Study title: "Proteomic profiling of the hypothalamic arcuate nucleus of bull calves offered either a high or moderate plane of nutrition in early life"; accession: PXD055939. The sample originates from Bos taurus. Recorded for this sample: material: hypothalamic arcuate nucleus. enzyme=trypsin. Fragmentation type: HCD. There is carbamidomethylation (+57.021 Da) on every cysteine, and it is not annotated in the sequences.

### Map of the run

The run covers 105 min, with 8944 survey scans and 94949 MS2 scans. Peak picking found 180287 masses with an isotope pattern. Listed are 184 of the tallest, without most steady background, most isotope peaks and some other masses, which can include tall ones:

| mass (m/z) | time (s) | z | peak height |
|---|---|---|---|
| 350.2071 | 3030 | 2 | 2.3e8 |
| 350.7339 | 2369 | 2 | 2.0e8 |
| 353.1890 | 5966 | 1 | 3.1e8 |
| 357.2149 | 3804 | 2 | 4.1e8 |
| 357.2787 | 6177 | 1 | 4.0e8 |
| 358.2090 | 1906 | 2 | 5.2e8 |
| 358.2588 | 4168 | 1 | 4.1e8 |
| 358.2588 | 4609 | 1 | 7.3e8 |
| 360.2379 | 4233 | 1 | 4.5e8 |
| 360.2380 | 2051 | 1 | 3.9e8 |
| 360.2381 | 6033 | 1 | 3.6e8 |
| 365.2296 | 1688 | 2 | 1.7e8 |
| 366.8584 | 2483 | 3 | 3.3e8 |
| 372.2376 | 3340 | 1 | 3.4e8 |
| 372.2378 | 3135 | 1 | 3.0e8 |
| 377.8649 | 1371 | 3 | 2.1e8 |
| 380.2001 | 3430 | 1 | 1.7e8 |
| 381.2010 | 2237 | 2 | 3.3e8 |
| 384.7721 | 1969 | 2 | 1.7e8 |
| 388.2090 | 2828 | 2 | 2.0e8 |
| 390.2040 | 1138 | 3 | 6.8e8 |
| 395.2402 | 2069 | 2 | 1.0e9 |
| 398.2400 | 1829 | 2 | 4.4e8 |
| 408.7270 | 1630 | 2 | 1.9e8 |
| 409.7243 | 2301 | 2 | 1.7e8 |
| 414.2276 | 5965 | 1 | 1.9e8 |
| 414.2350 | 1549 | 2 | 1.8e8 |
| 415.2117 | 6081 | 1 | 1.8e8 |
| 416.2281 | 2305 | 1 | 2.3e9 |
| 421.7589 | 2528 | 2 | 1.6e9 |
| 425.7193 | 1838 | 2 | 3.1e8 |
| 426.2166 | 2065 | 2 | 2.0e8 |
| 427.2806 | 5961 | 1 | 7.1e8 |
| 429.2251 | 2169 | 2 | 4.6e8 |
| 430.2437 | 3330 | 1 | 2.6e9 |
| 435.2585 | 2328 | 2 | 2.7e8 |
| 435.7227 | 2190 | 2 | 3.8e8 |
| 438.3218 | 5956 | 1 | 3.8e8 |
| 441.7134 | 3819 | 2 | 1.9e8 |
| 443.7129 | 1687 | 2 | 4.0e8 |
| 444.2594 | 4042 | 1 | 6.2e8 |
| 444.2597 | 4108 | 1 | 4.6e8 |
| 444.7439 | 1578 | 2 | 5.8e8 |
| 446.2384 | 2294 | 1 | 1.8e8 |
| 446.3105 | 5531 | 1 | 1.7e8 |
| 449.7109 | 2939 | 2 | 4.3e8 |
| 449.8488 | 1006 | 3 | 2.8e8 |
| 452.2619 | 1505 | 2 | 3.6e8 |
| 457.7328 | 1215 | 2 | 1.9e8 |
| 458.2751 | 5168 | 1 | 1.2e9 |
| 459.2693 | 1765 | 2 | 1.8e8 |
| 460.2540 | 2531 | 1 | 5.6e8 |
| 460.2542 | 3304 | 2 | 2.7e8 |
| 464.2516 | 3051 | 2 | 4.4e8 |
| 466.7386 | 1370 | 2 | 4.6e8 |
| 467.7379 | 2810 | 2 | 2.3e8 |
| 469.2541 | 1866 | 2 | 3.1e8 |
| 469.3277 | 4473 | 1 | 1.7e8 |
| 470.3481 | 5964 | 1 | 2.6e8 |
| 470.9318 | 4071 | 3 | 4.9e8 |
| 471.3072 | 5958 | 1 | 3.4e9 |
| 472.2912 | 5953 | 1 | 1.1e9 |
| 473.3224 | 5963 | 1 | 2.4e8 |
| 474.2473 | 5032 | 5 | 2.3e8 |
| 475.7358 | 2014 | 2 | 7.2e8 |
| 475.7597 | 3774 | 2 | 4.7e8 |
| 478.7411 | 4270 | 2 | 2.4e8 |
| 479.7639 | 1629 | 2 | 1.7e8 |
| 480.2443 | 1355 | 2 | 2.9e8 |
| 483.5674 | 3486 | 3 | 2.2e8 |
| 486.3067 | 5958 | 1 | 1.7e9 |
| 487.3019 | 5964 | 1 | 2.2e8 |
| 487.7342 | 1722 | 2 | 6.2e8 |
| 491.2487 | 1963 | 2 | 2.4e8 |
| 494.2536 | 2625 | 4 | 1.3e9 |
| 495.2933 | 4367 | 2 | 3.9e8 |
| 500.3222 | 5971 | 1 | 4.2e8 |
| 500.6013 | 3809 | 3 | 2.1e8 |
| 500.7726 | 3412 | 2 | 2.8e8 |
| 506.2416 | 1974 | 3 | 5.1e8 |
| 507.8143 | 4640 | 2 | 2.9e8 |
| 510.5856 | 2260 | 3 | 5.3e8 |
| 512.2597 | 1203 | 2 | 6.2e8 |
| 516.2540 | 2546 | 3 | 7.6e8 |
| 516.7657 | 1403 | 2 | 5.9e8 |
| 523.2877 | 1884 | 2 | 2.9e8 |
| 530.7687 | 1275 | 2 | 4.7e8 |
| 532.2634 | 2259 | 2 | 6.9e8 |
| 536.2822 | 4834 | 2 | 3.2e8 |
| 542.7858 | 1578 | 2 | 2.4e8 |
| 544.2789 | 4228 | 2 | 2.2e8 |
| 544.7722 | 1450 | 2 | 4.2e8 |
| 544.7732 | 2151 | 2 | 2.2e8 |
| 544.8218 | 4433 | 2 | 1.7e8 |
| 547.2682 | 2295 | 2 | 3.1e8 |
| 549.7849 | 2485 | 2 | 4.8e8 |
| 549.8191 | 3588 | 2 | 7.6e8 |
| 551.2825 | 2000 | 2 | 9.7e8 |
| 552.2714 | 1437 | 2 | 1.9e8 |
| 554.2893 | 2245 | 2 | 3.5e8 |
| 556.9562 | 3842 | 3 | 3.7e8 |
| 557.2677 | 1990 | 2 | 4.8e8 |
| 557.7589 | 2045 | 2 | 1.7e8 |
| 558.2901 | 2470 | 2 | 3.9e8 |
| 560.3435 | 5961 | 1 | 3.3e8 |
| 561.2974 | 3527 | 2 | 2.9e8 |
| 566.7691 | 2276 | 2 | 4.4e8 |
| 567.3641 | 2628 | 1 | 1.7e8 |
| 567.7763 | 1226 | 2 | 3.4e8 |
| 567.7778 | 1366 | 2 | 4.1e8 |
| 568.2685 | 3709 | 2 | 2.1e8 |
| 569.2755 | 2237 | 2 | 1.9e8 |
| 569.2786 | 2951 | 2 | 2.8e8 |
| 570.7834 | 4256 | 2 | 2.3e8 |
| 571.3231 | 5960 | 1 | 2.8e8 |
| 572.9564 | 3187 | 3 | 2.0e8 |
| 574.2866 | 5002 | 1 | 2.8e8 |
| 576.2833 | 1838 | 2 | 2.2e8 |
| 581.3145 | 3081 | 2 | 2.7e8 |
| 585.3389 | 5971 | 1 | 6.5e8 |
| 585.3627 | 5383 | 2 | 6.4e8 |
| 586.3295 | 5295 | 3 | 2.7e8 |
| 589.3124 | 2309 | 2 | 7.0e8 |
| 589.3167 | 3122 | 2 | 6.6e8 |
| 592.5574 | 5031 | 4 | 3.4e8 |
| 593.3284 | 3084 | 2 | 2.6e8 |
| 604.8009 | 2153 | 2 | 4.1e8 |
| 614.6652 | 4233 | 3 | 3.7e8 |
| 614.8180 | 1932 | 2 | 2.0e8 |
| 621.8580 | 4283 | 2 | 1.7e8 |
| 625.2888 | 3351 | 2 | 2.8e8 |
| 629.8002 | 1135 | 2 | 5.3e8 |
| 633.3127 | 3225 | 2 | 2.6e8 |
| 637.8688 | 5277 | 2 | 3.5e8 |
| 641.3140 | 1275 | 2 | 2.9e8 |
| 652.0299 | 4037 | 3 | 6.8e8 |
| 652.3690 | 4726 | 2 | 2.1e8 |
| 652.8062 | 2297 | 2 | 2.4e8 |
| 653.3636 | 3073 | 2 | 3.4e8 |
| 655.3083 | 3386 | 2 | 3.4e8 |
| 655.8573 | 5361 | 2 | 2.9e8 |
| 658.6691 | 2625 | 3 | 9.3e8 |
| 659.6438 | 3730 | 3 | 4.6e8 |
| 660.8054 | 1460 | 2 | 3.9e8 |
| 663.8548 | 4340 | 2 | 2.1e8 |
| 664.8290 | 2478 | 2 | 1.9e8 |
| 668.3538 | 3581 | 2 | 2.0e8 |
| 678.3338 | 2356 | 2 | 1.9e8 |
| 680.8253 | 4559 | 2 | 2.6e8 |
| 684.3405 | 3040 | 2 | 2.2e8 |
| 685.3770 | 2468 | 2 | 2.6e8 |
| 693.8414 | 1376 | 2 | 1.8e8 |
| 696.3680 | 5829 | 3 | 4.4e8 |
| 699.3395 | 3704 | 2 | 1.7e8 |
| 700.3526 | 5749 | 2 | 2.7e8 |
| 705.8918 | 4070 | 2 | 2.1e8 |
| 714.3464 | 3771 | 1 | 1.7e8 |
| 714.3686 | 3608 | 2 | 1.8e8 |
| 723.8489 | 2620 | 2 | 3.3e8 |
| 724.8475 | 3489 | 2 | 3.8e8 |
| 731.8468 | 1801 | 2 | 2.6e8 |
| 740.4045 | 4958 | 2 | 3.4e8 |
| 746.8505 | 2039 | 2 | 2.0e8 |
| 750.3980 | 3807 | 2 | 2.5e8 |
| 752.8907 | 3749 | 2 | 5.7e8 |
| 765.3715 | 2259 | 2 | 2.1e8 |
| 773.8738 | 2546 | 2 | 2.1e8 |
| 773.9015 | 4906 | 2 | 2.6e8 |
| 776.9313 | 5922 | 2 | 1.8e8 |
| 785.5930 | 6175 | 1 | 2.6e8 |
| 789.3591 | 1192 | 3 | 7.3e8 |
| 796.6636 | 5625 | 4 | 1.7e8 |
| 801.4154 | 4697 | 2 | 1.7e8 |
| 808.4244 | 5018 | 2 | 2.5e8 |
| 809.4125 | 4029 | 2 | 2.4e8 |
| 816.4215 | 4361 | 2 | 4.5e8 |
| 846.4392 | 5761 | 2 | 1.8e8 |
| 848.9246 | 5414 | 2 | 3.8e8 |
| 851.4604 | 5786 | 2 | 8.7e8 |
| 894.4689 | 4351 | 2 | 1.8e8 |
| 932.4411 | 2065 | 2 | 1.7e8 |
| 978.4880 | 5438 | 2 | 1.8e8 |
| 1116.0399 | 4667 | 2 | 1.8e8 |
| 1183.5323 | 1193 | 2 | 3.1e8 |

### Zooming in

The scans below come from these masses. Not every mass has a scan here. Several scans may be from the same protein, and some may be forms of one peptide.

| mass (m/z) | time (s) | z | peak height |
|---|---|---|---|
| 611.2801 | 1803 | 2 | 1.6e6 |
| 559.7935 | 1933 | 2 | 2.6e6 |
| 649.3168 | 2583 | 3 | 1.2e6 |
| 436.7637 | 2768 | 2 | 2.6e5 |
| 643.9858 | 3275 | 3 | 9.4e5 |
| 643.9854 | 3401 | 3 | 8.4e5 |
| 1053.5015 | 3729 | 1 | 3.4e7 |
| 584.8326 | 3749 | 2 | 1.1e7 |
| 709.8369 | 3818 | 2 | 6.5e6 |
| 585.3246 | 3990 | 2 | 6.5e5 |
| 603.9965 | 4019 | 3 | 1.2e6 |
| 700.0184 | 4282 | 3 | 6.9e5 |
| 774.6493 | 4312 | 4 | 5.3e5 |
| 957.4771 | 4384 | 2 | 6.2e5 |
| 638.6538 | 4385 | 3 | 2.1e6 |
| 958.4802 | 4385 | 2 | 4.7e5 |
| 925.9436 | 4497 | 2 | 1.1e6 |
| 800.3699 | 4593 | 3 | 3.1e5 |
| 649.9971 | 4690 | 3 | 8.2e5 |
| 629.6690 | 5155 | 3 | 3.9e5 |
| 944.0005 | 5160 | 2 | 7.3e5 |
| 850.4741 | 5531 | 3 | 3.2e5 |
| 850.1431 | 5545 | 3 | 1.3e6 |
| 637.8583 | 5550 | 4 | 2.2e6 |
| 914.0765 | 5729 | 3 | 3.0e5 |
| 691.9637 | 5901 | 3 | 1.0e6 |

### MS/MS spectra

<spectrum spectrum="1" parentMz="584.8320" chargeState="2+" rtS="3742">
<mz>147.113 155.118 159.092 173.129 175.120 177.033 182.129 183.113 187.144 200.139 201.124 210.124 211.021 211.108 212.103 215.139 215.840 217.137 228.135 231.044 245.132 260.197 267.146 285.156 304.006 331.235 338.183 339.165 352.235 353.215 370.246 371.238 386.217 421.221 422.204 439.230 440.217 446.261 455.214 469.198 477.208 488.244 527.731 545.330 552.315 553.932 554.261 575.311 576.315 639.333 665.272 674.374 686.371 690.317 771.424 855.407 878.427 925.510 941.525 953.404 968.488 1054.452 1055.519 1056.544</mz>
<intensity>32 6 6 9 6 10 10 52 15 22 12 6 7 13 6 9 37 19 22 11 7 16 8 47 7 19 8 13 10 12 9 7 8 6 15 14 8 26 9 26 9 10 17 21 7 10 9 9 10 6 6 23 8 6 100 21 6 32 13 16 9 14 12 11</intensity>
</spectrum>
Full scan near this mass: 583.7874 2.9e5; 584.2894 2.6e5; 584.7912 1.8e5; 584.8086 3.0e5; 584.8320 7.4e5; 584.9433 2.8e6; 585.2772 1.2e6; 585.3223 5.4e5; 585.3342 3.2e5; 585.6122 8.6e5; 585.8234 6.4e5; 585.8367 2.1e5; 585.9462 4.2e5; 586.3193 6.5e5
First choice: INGIPVEELGK
Conf.: very strong
Also possible: n/a
Protein: Neural cell adhesion molecule L1 (L1CAM, E1BBI3)
Identified fragments:
147.113,y1 +K
446.261,y4 +ELG
674.374,y6 +VE
771.424,y7 +P
386.217,y7^2
941.525,y9 +GI
228.135,b2 +IN
285.156,b3 +G
210.124,b2-18
211.108,b2-17
267.146,b3-18
200.139,a2
576.315,p-17^2
455.214,int PVEE
Likely co-fragmented peptide: LSISETYDLK (2+, m/z 584.81): b2 201.124, y2 260.197, y5 639.333, y7 855.407, y8 968.488, y9 1055.519

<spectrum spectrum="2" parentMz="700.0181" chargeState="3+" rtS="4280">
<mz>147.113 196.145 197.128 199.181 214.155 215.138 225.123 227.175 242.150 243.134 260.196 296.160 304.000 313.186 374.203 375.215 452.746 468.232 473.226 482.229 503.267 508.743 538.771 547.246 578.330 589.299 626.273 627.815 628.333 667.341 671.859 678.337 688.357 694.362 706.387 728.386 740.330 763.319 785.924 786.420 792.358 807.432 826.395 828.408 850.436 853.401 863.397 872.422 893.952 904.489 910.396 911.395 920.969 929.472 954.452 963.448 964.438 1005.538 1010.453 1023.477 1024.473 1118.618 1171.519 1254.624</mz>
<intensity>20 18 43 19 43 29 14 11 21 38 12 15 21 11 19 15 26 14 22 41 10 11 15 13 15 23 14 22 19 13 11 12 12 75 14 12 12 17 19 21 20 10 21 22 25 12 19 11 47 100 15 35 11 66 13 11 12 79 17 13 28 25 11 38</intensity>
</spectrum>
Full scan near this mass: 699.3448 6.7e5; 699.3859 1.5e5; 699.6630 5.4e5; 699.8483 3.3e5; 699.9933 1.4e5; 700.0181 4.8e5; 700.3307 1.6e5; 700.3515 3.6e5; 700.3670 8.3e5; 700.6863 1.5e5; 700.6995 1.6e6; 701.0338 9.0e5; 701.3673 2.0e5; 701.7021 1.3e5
First choice: LEICNLTPDTLTSDSYKK
Conf.: strong
Also possible: n/a
Protein: Calpain-2 catalytic subunit (CAPN2, Q27971)
Identified fragments:
147.113,y1 +K
828.408,y7
1254.624,y11
627.815,y11^2
678.337,y12^2 +T
243.134,b2 +LE
863.397,y15-17^2
225.123,b2-18
215.138,a2
Likely co-fragmented peptide: IIM(ox)LFTDGGEER (2+, m/z 698.84): b2 227.175, y5 547.246, y7 763.319, b7 850.436, y8 910.396, y9 1023.477

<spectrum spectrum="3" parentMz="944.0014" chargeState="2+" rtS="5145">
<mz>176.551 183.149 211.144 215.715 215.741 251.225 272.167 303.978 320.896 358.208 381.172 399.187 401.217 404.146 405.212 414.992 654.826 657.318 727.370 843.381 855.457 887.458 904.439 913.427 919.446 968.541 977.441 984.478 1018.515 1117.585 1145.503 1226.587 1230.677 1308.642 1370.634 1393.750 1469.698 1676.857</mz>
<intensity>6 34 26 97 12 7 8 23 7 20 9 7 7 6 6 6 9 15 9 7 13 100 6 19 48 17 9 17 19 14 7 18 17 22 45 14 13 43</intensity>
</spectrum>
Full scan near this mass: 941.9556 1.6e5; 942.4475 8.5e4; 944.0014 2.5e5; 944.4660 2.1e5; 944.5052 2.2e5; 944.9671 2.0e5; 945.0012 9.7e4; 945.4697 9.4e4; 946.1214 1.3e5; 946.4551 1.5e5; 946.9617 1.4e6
First choice: LPPGEYIVVPSTFEPNK
Conf.: very strong
Also possible: n/a
Protein: Calpain-2 catalytic subunit (CAPN2, Q27971)
Identified fragments:
358.208,y3 +PNK
919.446,y8
1018.515,y9 +V
1117.585,y10 +V
1230.677,y11 +I
1393.750,y12 +Y
1676.857,y15 +PGE
887.458,y16^2 +P
211.144,b2 +LP
657.318,b6
968.541,b9 +IVV
183.149,a2

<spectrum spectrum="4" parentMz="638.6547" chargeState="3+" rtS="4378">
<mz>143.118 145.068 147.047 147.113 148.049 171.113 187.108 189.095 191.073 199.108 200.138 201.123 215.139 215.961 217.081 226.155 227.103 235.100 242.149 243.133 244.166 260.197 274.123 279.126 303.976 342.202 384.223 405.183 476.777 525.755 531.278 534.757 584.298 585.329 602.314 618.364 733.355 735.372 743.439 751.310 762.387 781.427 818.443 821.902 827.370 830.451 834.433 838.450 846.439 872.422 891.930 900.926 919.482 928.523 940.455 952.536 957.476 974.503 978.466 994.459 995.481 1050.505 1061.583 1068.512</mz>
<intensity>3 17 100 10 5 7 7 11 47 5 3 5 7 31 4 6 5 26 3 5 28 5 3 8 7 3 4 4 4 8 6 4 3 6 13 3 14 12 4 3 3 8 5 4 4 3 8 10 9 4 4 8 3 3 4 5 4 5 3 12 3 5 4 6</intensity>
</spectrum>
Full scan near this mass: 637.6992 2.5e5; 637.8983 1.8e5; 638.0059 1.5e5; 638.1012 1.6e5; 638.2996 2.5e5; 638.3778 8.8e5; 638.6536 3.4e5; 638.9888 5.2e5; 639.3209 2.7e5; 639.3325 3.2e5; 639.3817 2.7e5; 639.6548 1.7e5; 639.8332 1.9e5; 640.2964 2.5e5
First choice: LGTAMSHEIQLMAEGTPK
Conf.: very strong
Also possible: n/a
Protein: Neural cell adhesion molecule L1 (L1CAM, E1BBI3)
Identified fragments:
147.113,y1 +K
244.166,y2 +P
531.278,y5 +EGT
602.314,y6 +A
733.355,y7 +M
846.439,y8 +L
974.503,y9 +Q
821.902,y15^2
872.422,y16^2 +T
900.926,y17^2 +G
171.113,b2 +LG
827.370,b8
940.455,b9 +I
1068.512,b10 +Q
534.757,b10^2
226.155,y2-18
384.223,y4-18
584.298,y6-18
957.476,y9-17
891.930,y17-18^2
405.183,b8-18^2
1050.505,b10-18
525.755,b10-18^2
143.118,a2

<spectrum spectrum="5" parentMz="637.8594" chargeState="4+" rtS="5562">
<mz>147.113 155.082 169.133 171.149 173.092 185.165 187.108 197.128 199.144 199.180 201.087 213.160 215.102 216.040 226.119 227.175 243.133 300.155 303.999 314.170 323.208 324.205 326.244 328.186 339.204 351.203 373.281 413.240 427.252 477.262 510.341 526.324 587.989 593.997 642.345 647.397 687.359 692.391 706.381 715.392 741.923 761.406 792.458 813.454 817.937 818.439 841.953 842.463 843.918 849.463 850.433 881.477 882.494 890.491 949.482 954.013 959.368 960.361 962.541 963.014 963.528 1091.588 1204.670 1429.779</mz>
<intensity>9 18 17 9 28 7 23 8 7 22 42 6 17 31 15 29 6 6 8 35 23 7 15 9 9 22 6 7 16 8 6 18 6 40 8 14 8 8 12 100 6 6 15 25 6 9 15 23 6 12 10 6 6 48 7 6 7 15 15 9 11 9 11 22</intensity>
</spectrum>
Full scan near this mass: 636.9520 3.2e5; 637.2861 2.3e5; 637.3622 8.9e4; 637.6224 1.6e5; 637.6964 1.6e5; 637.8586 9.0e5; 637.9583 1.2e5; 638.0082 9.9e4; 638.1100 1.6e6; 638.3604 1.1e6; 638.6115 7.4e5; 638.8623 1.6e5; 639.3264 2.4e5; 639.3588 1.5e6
First choice: AELLVVGSPGPVPQLELSDHHLLK
Conf.: very strong
Also possible: n/a
Protein: Neural cell adhesion molecule L1 (L1CAM, E1BBI3)
Identified fragments:
147.113,y1 +K
373.281,y3 +LL
510.341,y4 +H
647.397,y5 +H
324.205,y5^2
849.463,y7 +SD
962.541,y8 +L
1091.588,y9 +E
1204.670,y10 +L
1429.779,y12 +PQ
715.392,y12^2
477.262,y12^3
813.454,y14^2 +PV
890.491,y16^2 +PG
593.997,y16^3
201.087,b2 +AE
314.170,b3 +L
427.252,b4 +L
526.324,b5 +V
954.013,y18-17^2
173.092,a2
155.082,int PG
169.133,int PV-28
171.149,int VV-28
185.165,int LV-28
197.128,int PV
199.144,int VV
199.180,int LL-28
213.160,int LV
226.119,int PQ
227.175,int LL
243.133,int EL
326.244,int LLV
339.204,int PQL
351.203,int PGPV

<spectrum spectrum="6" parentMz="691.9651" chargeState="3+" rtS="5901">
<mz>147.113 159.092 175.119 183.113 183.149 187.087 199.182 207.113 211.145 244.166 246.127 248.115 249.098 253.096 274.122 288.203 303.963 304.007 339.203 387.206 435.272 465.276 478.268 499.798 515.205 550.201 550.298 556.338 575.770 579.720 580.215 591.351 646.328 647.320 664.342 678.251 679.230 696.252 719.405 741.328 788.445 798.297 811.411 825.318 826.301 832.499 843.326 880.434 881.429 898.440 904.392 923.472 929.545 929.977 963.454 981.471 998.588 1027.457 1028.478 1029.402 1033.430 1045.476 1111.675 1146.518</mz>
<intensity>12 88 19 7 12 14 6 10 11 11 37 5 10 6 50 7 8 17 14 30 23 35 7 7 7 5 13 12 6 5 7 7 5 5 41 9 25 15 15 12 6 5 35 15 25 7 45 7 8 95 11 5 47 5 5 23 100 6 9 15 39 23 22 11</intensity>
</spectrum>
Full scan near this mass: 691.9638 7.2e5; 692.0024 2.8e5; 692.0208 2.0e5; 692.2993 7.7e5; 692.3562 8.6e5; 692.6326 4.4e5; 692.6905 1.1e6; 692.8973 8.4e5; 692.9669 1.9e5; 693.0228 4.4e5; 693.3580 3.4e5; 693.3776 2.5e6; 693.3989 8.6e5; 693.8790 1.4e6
First choice: QHEDGEFWM(ox)SFNDFLR
Conf.: very strong
Also possible: n/a
Protein: Calpain-2 catalytic subunit (CAPN2, Q27971)
Identified fragments:
175.119,y1 +R
288.203,y2 +L
435.272,y3 +F
550.298,y4 +D
664.342,y5 +N
811.411,y6 +F
898.440,y7 +S
1045.476,y8 +M(ox)
696.252,b6
843.326,b7 +F
1029.402,b8 +W
515.205,b8^2
646.328,y5-18
647.320,y5-17
880.434,y7-18
981.471,y8-64
1027.457,y8-18
248.115,b2-18
249.098,b2-17
678.251,b6-18
679.230,b6-17
825.318,b7-18
826.301,b7-17
579.720,b9-18^2
580.215,b9-17^2
159.092,imm W
Likely co-fragmented peptide: CLLPLQLALESK (2+, m/z 692.90): y1 147.113, b2 274.122, b3 387.206, y7 788.445, y9 998.588, y10 1111.675

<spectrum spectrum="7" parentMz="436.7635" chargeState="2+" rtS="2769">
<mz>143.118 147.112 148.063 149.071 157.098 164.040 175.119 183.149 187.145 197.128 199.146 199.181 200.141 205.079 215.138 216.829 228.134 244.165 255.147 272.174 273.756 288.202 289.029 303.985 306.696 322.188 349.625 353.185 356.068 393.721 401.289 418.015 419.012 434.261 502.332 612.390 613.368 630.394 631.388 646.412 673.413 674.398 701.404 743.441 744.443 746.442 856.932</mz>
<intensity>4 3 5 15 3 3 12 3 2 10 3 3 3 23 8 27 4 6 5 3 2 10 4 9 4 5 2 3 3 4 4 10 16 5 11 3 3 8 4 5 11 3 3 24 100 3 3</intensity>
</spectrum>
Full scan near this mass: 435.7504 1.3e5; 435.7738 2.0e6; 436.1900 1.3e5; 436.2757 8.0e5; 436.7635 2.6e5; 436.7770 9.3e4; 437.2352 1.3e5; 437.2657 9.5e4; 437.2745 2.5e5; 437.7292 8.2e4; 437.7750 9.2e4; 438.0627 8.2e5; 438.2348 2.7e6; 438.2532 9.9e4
First choice: ELQTILR
Conf.: strong
Also possible: ELQTIIR (very weak)
Protein: Calpain-2 catalytic subunit (CAPN2, Q27971) (or a close relative)
Identified fragments under the best match:
175.119,y1 +R
288.202,y2 +L
401.289,y3 +I
502.332,y4 +T
630.394,y5 +Q
612.390,y5-18
613.368,y5-17
306.696,y5-18^2
353.185,b3-18
215.138,a2

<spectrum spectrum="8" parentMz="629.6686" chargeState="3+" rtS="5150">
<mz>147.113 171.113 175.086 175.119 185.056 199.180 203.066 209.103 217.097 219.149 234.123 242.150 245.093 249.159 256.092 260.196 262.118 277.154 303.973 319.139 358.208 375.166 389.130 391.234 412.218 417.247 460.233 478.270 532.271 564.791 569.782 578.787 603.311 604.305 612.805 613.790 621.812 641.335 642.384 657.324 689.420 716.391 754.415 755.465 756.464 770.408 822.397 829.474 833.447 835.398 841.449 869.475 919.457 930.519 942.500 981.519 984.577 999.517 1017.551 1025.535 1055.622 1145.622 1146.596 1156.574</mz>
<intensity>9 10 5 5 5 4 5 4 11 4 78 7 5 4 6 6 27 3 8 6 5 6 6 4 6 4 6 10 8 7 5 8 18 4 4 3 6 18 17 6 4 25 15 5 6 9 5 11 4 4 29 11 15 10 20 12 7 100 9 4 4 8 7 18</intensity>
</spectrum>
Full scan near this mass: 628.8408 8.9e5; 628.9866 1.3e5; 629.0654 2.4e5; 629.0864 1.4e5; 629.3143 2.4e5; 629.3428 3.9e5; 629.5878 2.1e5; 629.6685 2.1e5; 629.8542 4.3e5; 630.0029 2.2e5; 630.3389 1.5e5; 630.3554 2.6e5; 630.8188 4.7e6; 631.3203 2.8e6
Same neutral mass as scan 3, in a different charge state and at about the same time. Recurring here: that scan's b6, y3 and y8.
First choice: LPPGEYIVVPSTFEPNK
Conf.: strong
Also possible: n/a
Protein: Calpain-2 catalytic subunit (CAPN2, Q27971)
Identified fragments:
147.113,y1 +K
358.208,y3 +PN
822.397,y7
919.457,y8 +P
460.233,y8^2
657.324,b6
770.408,b7 +I
869.475,b8 +V
Likely co-fragmented peptide: IGASTLLADIER (2+, m/z 629.85): b2 171.113, y1 175.119, b3 242.150, y3 417.247, y4 532.271, y5 603.311, y6 716.391, y7 829.474, y8 930.519, y9 1017.551, y11 1145.622

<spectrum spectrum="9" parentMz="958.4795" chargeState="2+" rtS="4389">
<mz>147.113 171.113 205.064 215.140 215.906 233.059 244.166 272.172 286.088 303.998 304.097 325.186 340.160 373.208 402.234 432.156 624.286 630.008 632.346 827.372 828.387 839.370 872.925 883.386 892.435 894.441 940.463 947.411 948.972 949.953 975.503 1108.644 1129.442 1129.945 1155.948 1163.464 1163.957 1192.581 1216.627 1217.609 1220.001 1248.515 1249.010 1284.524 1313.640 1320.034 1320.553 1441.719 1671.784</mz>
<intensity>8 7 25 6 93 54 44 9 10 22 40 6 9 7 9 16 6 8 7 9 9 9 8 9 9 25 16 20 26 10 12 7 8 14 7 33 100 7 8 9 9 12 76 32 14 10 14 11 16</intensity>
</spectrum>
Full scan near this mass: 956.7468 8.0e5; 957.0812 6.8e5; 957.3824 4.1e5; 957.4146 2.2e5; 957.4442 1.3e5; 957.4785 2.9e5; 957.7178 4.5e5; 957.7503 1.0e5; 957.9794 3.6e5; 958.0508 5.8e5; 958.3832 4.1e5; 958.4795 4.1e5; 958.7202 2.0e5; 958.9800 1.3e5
First choice: LGTAMSHEIQLMAEGTPK with an M+2 precursor
Conf.: moderate
Also possible: LGTAMSHEIQ(deam)LMAEGTPK with an M+1 precursor (very weak)
Protein: Neural cell adhesion molecule L1 (L1CAM, E1BBI3)
Identified fragments under the best match:
147.113,y1 +K
244.166,y2 +P
402.234,y4 +GT
1216.627,y11
171.113,b2 +LG
827.372,b8
940.463,b9 +I
325.186,b4-18
948.972,p-17^2

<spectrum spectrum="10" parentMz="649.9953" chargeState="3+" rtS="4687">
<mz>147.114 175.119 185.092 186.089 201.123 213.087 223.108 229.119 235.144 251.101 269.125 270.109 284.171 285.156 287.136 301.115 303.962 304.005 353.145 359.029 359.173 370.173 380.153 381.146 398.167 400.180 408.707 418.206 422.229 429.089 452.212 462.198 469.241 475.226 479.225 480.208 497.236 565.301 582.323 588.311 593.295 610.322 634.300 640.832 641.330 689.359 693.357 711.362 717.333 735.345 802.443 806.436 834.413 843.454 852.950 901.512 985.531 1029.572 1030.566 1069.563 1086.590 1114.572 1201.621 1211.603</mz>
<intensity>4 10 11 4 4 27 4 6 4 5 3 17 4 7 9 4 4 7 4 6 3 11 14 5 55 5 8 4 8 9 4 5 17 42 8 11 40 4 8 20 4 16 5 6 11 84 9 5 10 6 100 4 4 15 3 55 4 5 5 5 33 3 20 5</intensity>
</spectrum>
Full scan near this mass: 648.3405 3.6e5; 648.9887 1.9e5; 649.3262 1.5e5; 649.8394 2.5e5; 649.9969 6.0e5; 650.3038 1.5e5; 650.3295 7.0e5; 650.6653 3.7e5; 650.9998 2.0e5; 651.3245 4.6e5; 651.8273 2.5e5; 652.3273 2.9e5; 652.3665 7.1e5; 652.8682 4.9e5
First choice: HAYYVTVEAAPYWLHK
Conf.: weak
Also possible: n/a
Protein: Neural cell adhesion molecule L1 (L1CAM, E1BBI3), if the peptide is right
Identified fragments:
147.114,y1 +K
284.171,y2 +H
843.454,y6
422.229,y6^2
985.531,y8 +AA
1114.572,y9 +E
634.300,b5
735.345,b6 +T
834.413,b7 +V
717.333,b6-18
359.173,b6-18^2
408.707,b7-18^2

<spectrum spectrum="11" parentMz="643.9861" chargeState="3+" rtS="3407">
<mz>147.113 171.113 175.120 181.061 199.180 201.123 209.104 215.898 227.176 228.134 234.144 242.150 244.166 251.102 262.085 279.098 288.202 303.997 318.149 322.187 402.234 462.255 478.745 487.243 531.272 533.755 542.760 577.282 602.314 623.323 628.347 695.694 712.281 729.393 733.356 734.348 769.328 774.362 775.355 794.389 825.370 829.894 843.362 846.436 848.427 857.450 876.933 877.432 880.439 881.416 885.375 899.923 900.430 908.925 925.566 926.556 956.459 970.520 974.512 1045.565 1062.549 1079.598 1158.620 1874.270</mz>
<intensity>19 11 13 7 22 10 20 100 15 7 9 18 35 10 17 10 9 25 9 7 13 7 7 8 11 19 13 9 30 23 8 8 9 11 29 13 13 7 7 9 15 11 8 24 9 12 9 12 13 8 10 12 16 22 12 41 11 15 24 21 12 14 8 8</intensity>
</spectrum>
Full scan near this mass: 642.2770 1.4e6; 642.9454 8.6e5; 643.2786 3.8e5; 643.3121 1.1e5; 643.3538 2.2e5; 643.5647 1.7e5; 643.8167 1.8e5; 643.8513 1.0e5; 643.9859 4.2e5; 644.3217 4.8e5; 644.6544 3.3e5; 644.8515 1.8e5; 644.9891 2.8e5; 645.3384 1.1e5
Against scan 4, the neutral mass is about 15.99 Da heavier. Recurring here: scan 4's b2, y1, y2, y5, y6, y7, y8 and y9. Moved by the same mass, divided by the ion's charge: scan 4's b8 to 843.362, b9 to 956.459, b10^2 to 542.760, y15^2 to 829.894, y17^2 to 908.925.
First choice: LGTAM(ox)SHEIQLMAEGTPK
Conf.: very strong
Also possible: n/a
Protein: Neural cell adhesion molecule L1 (L1CAM, E1BBI3)
Identified fragments:
147.113,y1 +K
244.166,y2 +P
402.234,y4 +GT
531.272,y5 +E
602.314,y6 +A
733.356,y7 +M
846.436,y8 +L
974.512,y9 +Q
794.389,y14^2
829.894,y15^2 +A
908.925,y17^2 +GT
171.113,b2 +LG
843.362,b8
956.459,b9 +I
542.760,b10^2 +Q
478.745,y9-18^2
876.933,y17-64^2
899.923,y17-18^2
900.430,y17-17^2
825.370,b8-18
533.755,b10-18^2
877.432,y17-64^2+i

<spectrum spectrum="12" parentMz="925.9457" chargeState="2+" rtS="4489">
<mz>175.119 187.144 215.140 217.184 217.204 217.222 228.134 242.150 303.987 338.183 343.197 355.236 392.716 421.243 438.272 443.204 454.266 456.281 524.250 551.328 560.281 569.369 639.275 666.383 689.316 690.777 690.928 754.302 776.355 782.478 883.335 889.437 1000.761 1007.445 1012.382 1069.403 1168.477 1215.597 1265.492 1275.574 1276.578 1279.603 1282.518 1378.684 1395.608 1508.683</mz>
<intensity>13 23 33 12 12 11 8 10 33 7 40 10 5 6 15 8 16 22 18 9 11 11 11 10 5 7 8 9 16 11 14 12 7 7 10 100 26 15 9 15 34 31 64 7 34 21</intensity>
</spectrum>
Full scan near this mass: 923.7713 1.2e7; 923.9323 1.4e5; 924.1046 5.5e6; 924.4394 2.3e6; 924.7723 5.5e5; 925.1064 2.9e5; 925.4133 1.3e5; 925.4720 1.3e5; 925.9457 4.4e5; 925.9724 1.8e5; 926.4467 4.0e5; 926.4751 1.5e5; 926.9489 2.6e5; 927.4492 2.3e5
First choice: TLQLLNVGEEDDGEYR
Conf.: very strong
Also possible: n/a
Protein: Neural cell adhesion molecule L1 (L1CAM, E1BBI3)
Identified fragments:
175.119,y1 +R
338.183,y2 +Y
524.250,y4 +GE
639.275,y5 +D
754.302,y6 +D
883.335,y7 +E
1012.382,y8 +E
1069.403,y9 +G
1168.477,y10 +V
1282.518,y11 +N
1395.608,y12 +L
1508.683,y13 +L
215.140,b2 +TL
343.197,b3 +Q
456.281,b4 +L
569.369,b5 +L
782.478,b7 +NV
1265.492,y11-17
438.272,b4-18
666.383,b6-17
187.144,a2
228.134,int LN
242.150,int LQ
355.236,int LQL

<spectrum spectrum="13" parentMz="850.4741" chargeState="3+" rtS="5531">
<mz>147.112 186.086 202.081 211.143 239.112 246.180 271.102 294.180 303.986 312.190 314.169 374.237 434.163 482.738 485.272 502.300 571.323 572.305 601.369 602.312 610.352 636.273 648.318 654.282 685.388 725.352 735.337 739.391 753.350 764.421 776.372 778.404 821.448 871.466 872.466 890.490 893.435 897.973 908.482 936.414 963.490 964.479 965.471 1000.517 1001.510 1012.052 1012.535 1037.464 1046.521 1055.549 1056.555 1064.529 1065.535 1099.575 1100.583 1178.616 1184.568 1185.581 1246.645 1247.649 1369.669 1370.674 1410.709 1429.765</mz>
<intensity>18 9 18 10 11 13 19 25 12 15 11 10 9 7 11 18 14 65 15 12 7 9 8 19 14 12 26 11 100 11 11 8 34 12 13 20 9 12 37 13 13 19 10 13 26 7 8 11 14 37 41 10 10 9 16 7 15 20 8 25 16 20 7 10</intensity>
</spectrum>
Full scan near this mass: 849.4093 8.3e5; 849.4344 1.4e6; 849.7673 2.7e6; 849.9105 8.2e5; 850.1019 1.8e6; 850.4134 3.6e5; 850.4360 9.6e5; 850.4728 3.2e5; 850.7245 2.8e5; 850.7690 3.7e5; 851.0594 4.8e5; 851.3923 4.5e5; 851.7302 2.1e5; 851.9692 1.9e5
First choice: AELLVVGSPGPVPQLELSDHHLLK with an M+1 precursor
Conf.: very weak
Also possible: n/a
Protein: Neural cell adhesion molecule L1 (L1CAM, E1BBI3), if the peptide is right
Identified fragments:
147.112,y1 +K
1429.765,y12
890.490,y16^2
1012.052,y19^2 +VGS
314.169,b3 +AEL

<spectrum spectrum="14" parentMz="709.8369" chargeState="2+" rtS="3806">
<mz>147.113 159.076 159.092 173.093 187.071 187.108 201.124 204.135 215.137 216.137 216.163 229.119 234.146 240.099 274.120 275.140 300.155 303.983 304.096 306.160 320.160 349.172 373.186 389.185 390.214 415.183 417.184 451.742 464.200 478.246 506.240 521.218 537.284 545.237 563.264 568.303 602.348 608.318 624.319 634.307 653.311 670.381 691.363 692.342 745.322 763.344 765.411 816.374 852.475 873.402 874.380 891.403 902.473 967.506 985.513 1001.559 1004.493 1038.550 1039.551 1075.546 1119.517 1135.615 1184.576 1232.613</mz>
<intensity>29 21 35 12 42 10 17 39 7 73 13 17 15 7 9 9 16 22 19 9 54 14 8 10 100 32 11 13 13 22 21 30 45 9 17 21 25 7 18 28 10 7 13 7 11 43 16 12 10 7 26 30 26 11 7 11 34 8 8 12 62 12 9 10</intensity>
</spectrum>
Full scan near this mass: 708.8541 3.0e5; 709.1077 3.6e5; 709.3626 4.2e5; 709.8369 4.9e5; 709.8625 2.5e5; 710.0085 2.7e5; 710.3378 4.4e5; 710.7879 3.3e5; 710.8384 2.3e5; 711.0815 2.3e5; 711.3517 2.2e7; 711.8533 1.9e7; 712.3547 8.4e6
First choice: DALDLQELGDSDK
Conf.: very strong
Also possible: n/a
Protein: Neural cell adhesion molecule L1 (L1CAM, E1BBI3)
Identified fragments:
147.113,y1 +K
349.172,y3 +SD
464.200,y4 +D
521.218,y5 +G
634.307,y6 +L
763.344,y7 +E
891.403,y8 +Q
1004.493,y9 +L
1119.517,y10 +D
1232.613,y11 +L
187.071,b2 +DA
300.155,b3 +L
415.183,b4 +D
873.402,y8-18
874.380,y8-17
159.076,a2

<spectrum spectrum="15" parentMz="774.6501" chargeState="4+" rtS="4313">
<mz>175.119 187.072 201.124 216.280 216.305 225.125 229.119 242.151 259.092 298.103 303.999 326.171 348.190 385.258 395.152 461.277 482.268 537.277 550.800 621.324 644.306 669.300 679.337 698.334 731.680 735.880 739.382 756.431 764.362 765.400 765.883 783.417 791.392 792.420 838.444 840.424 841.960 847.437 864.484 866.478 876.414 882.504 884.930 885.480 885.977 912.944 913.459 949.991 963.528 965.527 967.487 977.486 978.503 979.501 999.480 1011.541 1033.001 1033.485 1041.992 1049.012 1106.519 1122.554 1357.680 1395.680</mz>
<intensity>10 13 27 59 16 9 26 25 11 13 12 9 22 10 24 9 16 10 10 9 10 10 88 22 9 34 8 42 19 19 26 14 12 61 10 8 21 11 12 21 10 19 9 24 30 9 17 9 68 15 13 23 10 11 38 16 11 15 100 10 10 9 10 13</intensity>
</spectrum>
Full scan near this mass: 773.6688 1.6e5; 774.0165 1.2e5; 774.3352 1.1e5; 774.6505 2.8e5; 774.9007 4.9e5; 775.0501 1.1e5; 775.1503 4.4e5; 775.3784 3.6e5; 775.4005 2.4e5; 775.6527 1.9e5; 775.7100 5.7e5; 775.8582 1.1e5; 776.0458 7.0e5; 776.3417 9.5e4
First choice: ETVKPVEVEEGESVILPCHPPPSAEPLR
Conf.: very strong
Also possible: n/a
Protein: Neural cell adhesion molecule L1 (L1CAM, E1BBI3)
Identified fragments:
175.119,y1 +R
385.258,y3 +PL
866.478,y8
963.528,y9 +P
482.268,y9^2
550.800,y10^2 +H
1357.680,y12 +PC
679.337,y12^2
735.880,y13^2 +L
792.420,y14^2 +I
841.960,y15^2 +V
885.480,y16^2 +S
949.991,y17^2 +E
978.503,y18^2 +G
783.417,b7
882.504,b8 +V
1011.541,b9 +E
765.400,b7-18
864.484,b8-18
1122.554,b10-18
1395.680,b13-18
698.334,b13-18^2
326.171,int PVE
395.152,int PCH
885.977,y16^2+i

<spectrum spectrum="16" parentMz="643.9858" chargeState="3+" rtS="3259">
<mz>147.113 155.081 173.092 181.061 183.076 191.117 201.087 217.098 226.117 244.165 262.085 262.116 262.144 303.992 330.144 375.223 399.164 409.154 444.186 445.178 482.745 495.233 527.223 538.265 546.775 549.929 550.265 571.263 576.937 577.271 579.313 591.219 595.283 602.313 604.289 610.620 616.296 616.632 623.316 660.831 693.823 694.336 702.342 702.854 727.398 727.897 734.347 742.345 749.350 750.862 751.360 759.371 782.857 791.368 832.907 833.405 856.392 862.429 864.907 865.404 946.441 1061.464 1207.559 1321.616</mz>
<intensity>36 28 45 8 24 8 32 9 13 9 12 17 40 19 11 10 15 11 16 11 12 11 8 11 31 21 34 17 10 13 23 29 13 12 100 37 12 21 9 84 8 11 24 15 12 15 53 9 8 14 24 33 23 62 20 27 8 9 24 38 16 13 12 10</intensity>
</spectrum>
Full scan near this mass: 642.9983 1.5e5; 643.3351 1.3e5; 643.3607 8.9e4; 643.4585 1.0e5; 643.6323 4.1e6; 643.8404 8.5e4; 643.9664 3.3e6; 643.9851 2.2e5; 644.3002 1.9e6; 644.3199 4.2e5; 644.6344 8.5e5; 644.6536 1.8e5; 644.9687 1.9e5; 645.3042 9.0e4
Same precursor as scan 11, but 2 min earlier. A modification may sit on another residue here, which would move the fragments between the two sites. The peaks in common include that scan's y1, y2 and y6.
First choice: LGTAMSHEIQLM(ox)AEGTPK
Conf.: strong
Also possible: n/a
Protein: Neural cell adhesion molecule L1 (L1CAM, E1BBI3)
Identified fragments:
147.113,y1 +K
244.165,y2 +P
602.313,y6
749.350,y7 +M(ox)
862.429,y8 +L

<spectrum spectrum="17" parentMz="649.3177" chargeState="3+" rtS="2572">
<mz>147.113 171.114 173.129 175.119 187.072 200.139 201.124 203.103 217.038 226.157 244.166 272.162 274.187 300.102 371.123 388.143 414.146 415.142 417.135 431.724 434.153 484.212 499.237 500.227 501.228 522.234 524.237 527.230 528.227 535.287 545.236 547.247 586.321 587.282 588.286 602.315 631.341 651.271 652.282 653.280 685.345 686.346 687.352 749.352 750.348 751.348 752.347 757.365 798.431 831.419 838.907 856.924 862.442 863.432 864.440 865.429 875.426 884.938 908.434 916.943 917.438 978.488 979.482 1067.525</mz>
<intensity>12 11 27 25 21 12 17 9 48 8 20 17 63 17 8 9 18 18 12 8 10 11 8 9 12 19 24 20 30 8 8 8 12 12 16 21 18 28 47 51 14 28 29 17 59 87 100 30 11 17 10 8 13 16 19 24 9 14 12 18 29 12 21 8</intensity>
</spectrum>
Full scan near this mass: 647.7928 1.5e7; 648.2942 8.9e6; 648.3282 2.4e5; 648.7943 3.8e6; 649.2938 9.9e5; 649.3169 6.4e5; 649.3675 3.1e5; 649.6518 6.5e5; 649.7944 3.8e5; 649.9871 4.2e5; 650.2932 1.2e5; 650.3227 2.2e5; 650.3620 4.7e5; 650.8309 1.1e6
Compared with scan 11, this peptide measures about 15.99 Da heavier. The peaks in common include scan 11's b2, y1, y2 and y6. Moved by the same mass, divided by the ion's charge: that scan's y7 to 749.352, y8 to 862.442, y17^2 to 916.943.
First choice: LGTAM(ox)SHEIQLM(ox)AEGTPK
Conf.: strong
Also possible: n/a
Protein: Neural cell adhesion molecule L1 (L1CAM, E1BBI3)
Identified fragments:
147.113,y1 +K
244.166,y2 +P
602.315,y6
749.352,y7 +M(ox)
862.442,y8 +L
431.724,y8^2
685.345,y12^2
916.943,y17^2
171.114,b2 +LG
272.162,b3 +T
226.157,y2-18
884.938,y17-64^2
908.434,y17-17^2
917.438,y17^2+i

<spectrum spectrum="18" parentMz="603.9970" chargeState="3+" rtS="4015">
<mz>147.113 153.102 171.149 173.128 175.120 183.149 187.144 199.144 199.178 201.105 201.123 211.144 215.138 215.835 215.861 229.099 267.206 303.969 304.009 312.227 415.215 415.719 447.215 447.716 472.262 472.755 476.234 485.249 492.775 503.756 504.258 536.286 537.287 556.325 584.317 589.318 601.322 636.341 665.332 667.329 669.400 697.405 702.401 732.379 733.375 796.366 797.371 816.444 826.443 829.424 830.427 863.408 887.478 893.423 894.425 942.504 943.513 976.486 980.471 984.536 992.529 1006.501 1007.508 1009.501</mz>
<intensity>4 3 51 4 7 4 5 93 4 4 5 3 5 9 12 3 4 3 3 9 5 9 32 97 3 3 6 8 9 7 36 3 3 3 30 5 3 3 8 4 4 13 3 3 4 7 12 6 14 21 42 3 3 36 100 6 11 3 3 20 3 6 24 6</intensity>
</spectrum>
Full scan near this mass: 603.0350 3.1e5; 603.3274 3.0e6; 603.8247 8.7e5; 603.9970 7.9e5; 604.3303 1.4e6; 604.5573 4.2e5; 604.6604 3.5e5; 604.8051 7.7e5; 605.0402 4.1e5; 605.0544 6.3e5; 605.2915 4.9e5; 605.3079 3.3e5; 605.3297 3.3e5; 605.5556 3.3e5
First choice: RAAGEVIEPANLLAEEK
Conf.: strong
Also possible: n/a
Protein: V-type proton ATPase subunit D (ATP6V1D, P39942)
Identified fragments:
147.113,y1 +K
476.234,y4 +AEE
589.318,y5 +L
702.401,y6 +L
816.444,y7 +N
887.478,y8 +A
984.536,y9 +P
492.775,y9^2
485.249,b5
584.317,b6 +V
697.405,b7 +I
826.443,b8 +E
669.400,a7
Likely co-fragmented peptide: VVLPMEM(ox)TIR (2+, m/z 602.83): y1 175.120, b2 199.144, b3 312.227, y4 536.286, y5 665.332, y6 796.366, y7 893.423, y8 1006.501

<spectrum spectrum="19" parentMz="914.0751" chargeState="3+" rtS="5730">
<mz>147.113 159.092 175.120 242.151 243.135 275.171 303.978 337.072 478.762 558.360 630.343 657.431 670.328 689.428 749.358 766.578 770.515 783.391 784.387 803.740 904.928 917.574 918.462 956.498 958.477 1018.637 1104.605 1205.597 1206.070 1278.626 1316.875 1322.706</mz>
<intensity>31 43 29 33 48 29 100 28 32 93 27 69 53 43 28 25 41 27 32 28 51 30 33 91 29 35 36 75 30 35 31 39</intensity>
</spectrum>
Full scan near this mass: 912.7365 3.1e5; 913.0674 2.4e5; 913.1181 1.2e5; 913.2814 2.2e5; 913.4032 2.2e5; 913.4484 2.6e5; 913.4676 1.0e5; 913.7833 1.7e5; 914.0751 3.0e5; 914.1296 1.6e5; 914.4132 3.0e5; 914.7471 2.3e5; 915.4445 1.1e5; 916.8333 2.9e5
First choice: LEEEDEDQEDGESGCTFLVGLIQK
Conf.: strong
Also possible: n/a
Protein: Calpain-2 catalytic subunit (CAPN2, Q27971)
Identified fragments:
147.113,y1 +K
275.171,y2 +Q
558.360,y5 +GLI
657.431,y6 +V
770.515,y7 +L
917.574,y8 +F
1018.637,y9 +T
1322.706,y12 +SGC
243.135,b2 +LE

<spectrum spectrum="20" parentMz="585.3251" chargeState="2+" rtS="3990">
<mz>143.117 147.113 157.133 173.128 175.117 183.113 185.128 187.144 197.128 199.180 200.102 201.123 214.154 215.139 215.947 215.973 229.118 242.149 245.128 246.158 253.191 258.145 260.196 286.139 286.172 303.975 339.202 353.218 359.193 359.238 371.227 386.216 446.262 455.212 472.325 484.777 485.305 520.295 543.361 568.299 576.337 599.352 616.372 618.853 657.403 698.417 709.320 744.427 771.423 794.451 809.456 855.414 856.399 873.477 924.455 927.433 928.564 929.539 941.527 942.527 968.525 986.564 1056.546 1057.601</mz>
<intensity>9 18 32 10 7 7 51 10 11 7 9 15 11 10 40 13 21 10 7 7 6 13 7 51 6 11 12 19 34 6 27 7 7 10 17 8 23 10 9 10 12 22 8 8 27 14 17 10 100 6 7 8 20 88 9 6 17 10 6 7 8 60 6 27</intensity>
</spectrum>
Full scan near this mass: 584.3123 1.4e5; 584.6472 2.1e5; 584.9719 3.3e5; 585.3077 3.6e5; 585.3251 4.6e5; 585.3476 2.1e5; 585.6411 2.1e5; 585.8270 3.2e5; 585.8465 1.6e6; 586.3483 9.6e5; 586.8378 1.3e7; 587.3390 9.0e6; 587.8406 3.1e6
Compared with scan 1, the neutral mass is about 0.99 Da heavier. The peaks in common include scan 1's y1, y4, y7, y7^2 and y9. Shifted by that mass: scan 1's b2 to 229.118, b3 to 286.139.
First choice: IN(deam)GIPVEELGK
Conf.: very strong
Also possible: n/a
Protein: Neural cell adhesion molecule L1 (L1CAM, E1BBI3)
Identified fragments:
147.113,y1 +K
446.262,y4 +ELG
771.423,y7 +PVE
386.216,y7^2
941.527,y9 +GI
1056.546,y10 +N(deam)
229.118,b2 +IN(deam)
286.139,b3 +G
201.123,a2
258.145,a3
455.212,int PVEE
568.299,int PVEEL
942.527,y9+i

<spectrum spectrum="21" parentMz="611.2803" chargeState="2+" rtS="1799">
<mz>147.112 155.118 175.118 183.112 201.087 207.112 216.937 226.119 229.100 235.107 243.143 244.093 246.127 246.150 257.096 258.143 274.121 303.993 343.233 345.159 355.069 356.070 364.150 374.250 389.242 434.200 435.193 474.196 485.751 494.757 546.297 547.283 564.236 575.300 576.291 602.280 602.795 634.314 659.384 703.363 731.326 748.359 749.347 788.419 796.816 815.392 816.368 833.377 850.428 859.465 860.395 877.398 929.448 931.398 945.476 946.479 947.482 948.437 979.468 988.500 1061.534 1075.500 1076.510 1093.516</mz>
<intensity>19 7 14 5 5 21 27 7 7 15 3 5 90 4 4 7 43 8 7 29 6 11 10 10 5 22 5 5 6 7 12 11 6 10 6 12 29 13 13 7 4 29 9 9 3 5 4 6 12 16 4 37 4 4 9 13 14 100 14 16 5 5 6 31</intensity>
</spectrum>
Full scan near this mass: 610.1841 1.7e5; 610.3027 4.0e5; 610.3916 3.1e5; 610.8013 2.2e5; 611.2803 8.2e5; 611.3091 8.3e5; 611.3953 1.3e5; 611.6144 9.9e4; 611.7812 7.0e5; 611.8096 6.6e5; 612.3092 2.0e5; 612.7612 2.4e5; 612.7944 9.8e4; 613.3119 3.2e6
First choice: CLAENSLGSDR
Conf.: very strong
Also possible: n/a
Protein: Neural cell adhesion molecule L1 (L1CAM, E1BBI3)
Identified fragments:
175.118,y1 +R
434.200,y4 +GSD
547.283,y5 +L
634.314,y6 +S
748.359,y7 +N
877.398,y8 +E
948.437,y9 +A
274.121,b2 +CL
345.159,b3 +A
474.196,b4 +E
731.326,y7-17
246.127,a2
602.280,p-18^2
201.087,int AE
244.093,int EN
258.143,int SLG
Likely co-fragmented peptide: KNEFQGELEK (2+, m/z 611.31): y1 147.112, b2 243.143, y3 389.242, y5 575.300, y6 703.363, b7 833.377, y7 850.428, y8 979.468, b9 1075.500, y9 1093.516

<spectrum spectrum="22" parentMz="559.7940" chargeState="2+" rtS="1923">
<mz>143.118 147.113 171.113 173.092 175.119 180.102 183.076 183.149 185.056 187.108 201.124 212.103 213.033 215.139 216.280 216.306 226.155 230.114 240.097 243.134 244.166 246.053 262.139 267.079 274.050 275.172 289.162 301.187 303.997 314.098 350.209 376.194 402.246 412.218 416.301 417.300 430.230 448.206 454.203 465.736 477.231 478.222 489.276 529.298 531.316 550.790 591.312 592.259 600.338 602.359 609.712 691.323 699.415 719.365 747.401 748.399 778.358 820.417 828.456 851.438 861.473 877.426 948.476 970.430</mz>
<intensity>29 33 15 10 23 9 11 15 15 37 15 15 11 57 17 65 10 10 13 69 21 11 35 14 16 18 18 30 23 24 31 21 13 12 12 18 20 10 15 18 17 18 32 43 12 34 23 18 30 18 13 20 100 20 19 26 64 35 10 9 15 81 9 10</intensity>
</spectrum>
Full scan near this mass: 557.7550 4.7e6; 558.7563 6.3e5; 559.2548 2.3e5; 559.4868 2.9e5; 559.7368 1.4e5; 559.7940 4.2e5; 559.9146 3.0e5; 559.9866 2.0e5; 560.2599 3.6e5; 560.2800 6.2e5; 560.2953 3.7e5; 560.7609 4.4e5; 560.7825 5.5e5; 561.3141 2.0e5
First choice: GLQTQLSESR
Conf.: strong
Also possible: n/a
Protein: EVI5L protein (EVI5L, A5PK17)
Identified fragments:
175.119,y1 +R
478.222,y4 +SES
591.312,y5 +L
719.365,y6 +Q
820.417,y7 +T
948.476,y8 +Q
171.113,b2 +GL
465.736,y8-18^2
143.118,a2
550.790,p-18^2
Likely co-fragmented peptide: LEVSVDSDQK (2+, m/z 560.28): y1 147.113, b2 243.134, y2 275.172, y4 477.231, y5 592.259, y6 691.323, y7 778.358, y8 877.426

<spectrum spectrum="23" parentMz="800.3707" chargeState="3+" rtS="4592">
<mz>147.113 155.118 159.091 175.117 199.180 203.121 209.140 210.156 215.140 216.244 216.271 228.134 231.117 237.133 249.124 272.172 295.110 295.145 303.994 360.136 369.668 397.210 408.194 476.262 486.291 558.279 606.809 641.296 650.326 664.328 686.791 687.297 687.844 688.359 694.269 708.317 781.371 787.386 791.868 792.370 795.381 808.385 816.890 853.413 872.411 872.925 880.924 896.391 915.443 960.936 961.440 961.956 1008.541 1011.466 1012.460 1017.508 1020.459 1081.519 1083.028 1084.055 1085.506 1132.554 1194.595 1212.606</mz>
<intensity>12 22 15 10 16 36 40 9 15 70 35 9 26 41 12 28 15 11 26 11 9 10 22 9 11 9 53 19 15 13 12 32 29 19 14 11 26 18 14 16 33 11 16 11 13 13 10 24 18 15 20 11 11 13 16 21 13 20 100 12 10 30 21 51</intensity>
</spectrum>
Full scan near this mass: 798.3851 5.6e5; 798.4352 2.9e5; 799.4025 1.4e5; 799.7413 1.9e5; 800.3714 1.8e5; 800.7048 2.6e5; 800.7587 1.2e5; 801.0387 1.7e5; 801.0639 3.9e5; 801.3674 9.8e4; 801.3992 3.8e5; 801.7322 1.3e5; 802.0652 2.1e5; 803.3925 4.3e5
First choice: VMFTCQASFDPSLQHSTTWR
Conf.: very strong
Also possible: n/a
Protein: Neural cell adhesion molecule L1 (L1CAM, E1BBI3)
Identified fragments:
175.117,y1 +R
650.326,y5
787.386,y6 +H
915.443,y7 +Q
558.279,y9^2 +SL
1212.606,y10 +P
606.809,y10^2
664.328,y11^2 +D
781.371,y13^2 +SF
816.890,y14^2 +A
880.924,y15^2 +Q
960.936,y16^2 +C
1011.466,y17^2 +T
231.117,b2 +VM
1194.595,y10-18
808.385,y14-17^2
872.411,y15-17^2
203.121,a2
360.136,int CQA
159.091,imm W
961.440,y16^2+i

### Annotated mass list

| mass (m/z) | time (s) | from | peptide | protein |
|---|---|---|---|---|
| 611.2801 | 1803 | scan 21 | CLAENSLGSDR | L1CAM |
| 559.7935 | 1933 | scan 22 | GLQTQLSESR | EVI5L |
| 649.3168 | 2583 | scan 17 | LGTAM(ox)SHEIQLM(ox)AEGTPK | L1CAM |
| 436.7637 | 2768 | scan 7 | ELQTILR | CAPN2 (or a close relative) |
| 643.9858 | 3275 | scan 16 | LGTAMSHEIQLM(ox)AEGTPK | L1CAM |
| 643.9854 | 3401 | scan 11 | LGTAM(ox)SHEIQLMAEGTPK | L1CAM |
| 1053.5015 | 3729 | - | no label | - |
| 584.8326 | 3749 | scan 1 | INGIPVEELGK | L1CAM |
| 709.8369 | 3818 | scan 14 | DALDLQELGDSDK | L1CAM |
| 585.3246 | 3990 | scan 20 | IN(deam)GIPVEELGK | L1CAM |
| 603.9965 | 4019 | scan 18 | RAAGEVIEPANLLAEEK | ATP6V1D |
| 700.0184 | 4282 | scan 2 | LEICNLTPDTLTSDSYKK | CAPN2 |
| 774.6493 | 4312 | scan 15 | ETVKPVEVEEGESVILPCHPPPSAEPLR | L1CAM |
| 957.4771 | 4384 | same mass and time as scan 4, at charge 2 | LGTAMSHEIQLMAEGTPK | L1CAM |
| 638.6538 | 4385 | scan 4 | LGTAMSHEIQLMAEGTPK | L1CAM |
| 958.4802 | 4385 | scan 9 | LGTAMSHEIQLMAEGTPK with an M+2 precursor (uncertain) | L1CAM |
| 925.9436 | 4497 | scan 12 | TLQLLNVGEEDDGEYR | L1CAM |
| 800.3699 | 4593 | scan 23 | VMFTCQASFDPSLQHSTTWR | L1CAM |
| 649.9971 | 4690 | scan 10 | HAYYVTVEAAPYWLHK (uncertain) | L1CAM, if the peptide is right |
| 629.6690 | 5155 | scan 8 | LPPGEYIVVPSTFEPNK | CAPN2 |
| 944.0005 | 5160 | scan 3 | LPPGEYIVVPSTFEPNK | CAPN2 |
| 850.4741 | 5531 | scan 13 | AELLVVGSPGPVPQLELSDHHLLK with an M+1 precursor (only a guess) | L1CAM, if the peptide is right |
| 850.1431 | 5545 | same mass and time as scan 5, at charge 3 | AELLVVGSPGPVPQLELSDHHLLK | L1CAM |
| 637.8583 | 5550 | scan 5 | AELLVVGSPGPVPQLELSDHHLLK | L1CAM |
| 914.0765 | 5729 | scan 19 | LEEEDEDQEDGESGCTFLVGLIQK | CAPN2 |
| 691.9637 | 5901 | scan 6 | QHEDGEFWM(ox)SFNDFLR | CAPN2 |

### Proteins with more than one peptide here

- Scans 1, 4, 5, 9, 11, 12, 14, 15, 16, 17, 20, 21 and 23: 8 peptides of Neural cell adhesion molecule L1 (L1CAM, E1BBI3). These scans cover residues 120-137, 141-168, 296-322, 368-378, 535-554, 556-568 and 604-627 of its 1257 residues. Scans 10 and 13 may belong here too.
- Scans 2, 3, 6, 7, 8 and 19: 5 peptides of Calpain-2 catalytic subunit (CAPN2, Q27971). These scans cover residues 318-333, 338-355, 391-414, 477-493 and 552-558 of its 700 residues. 1 of the peptides could also come from a close relative.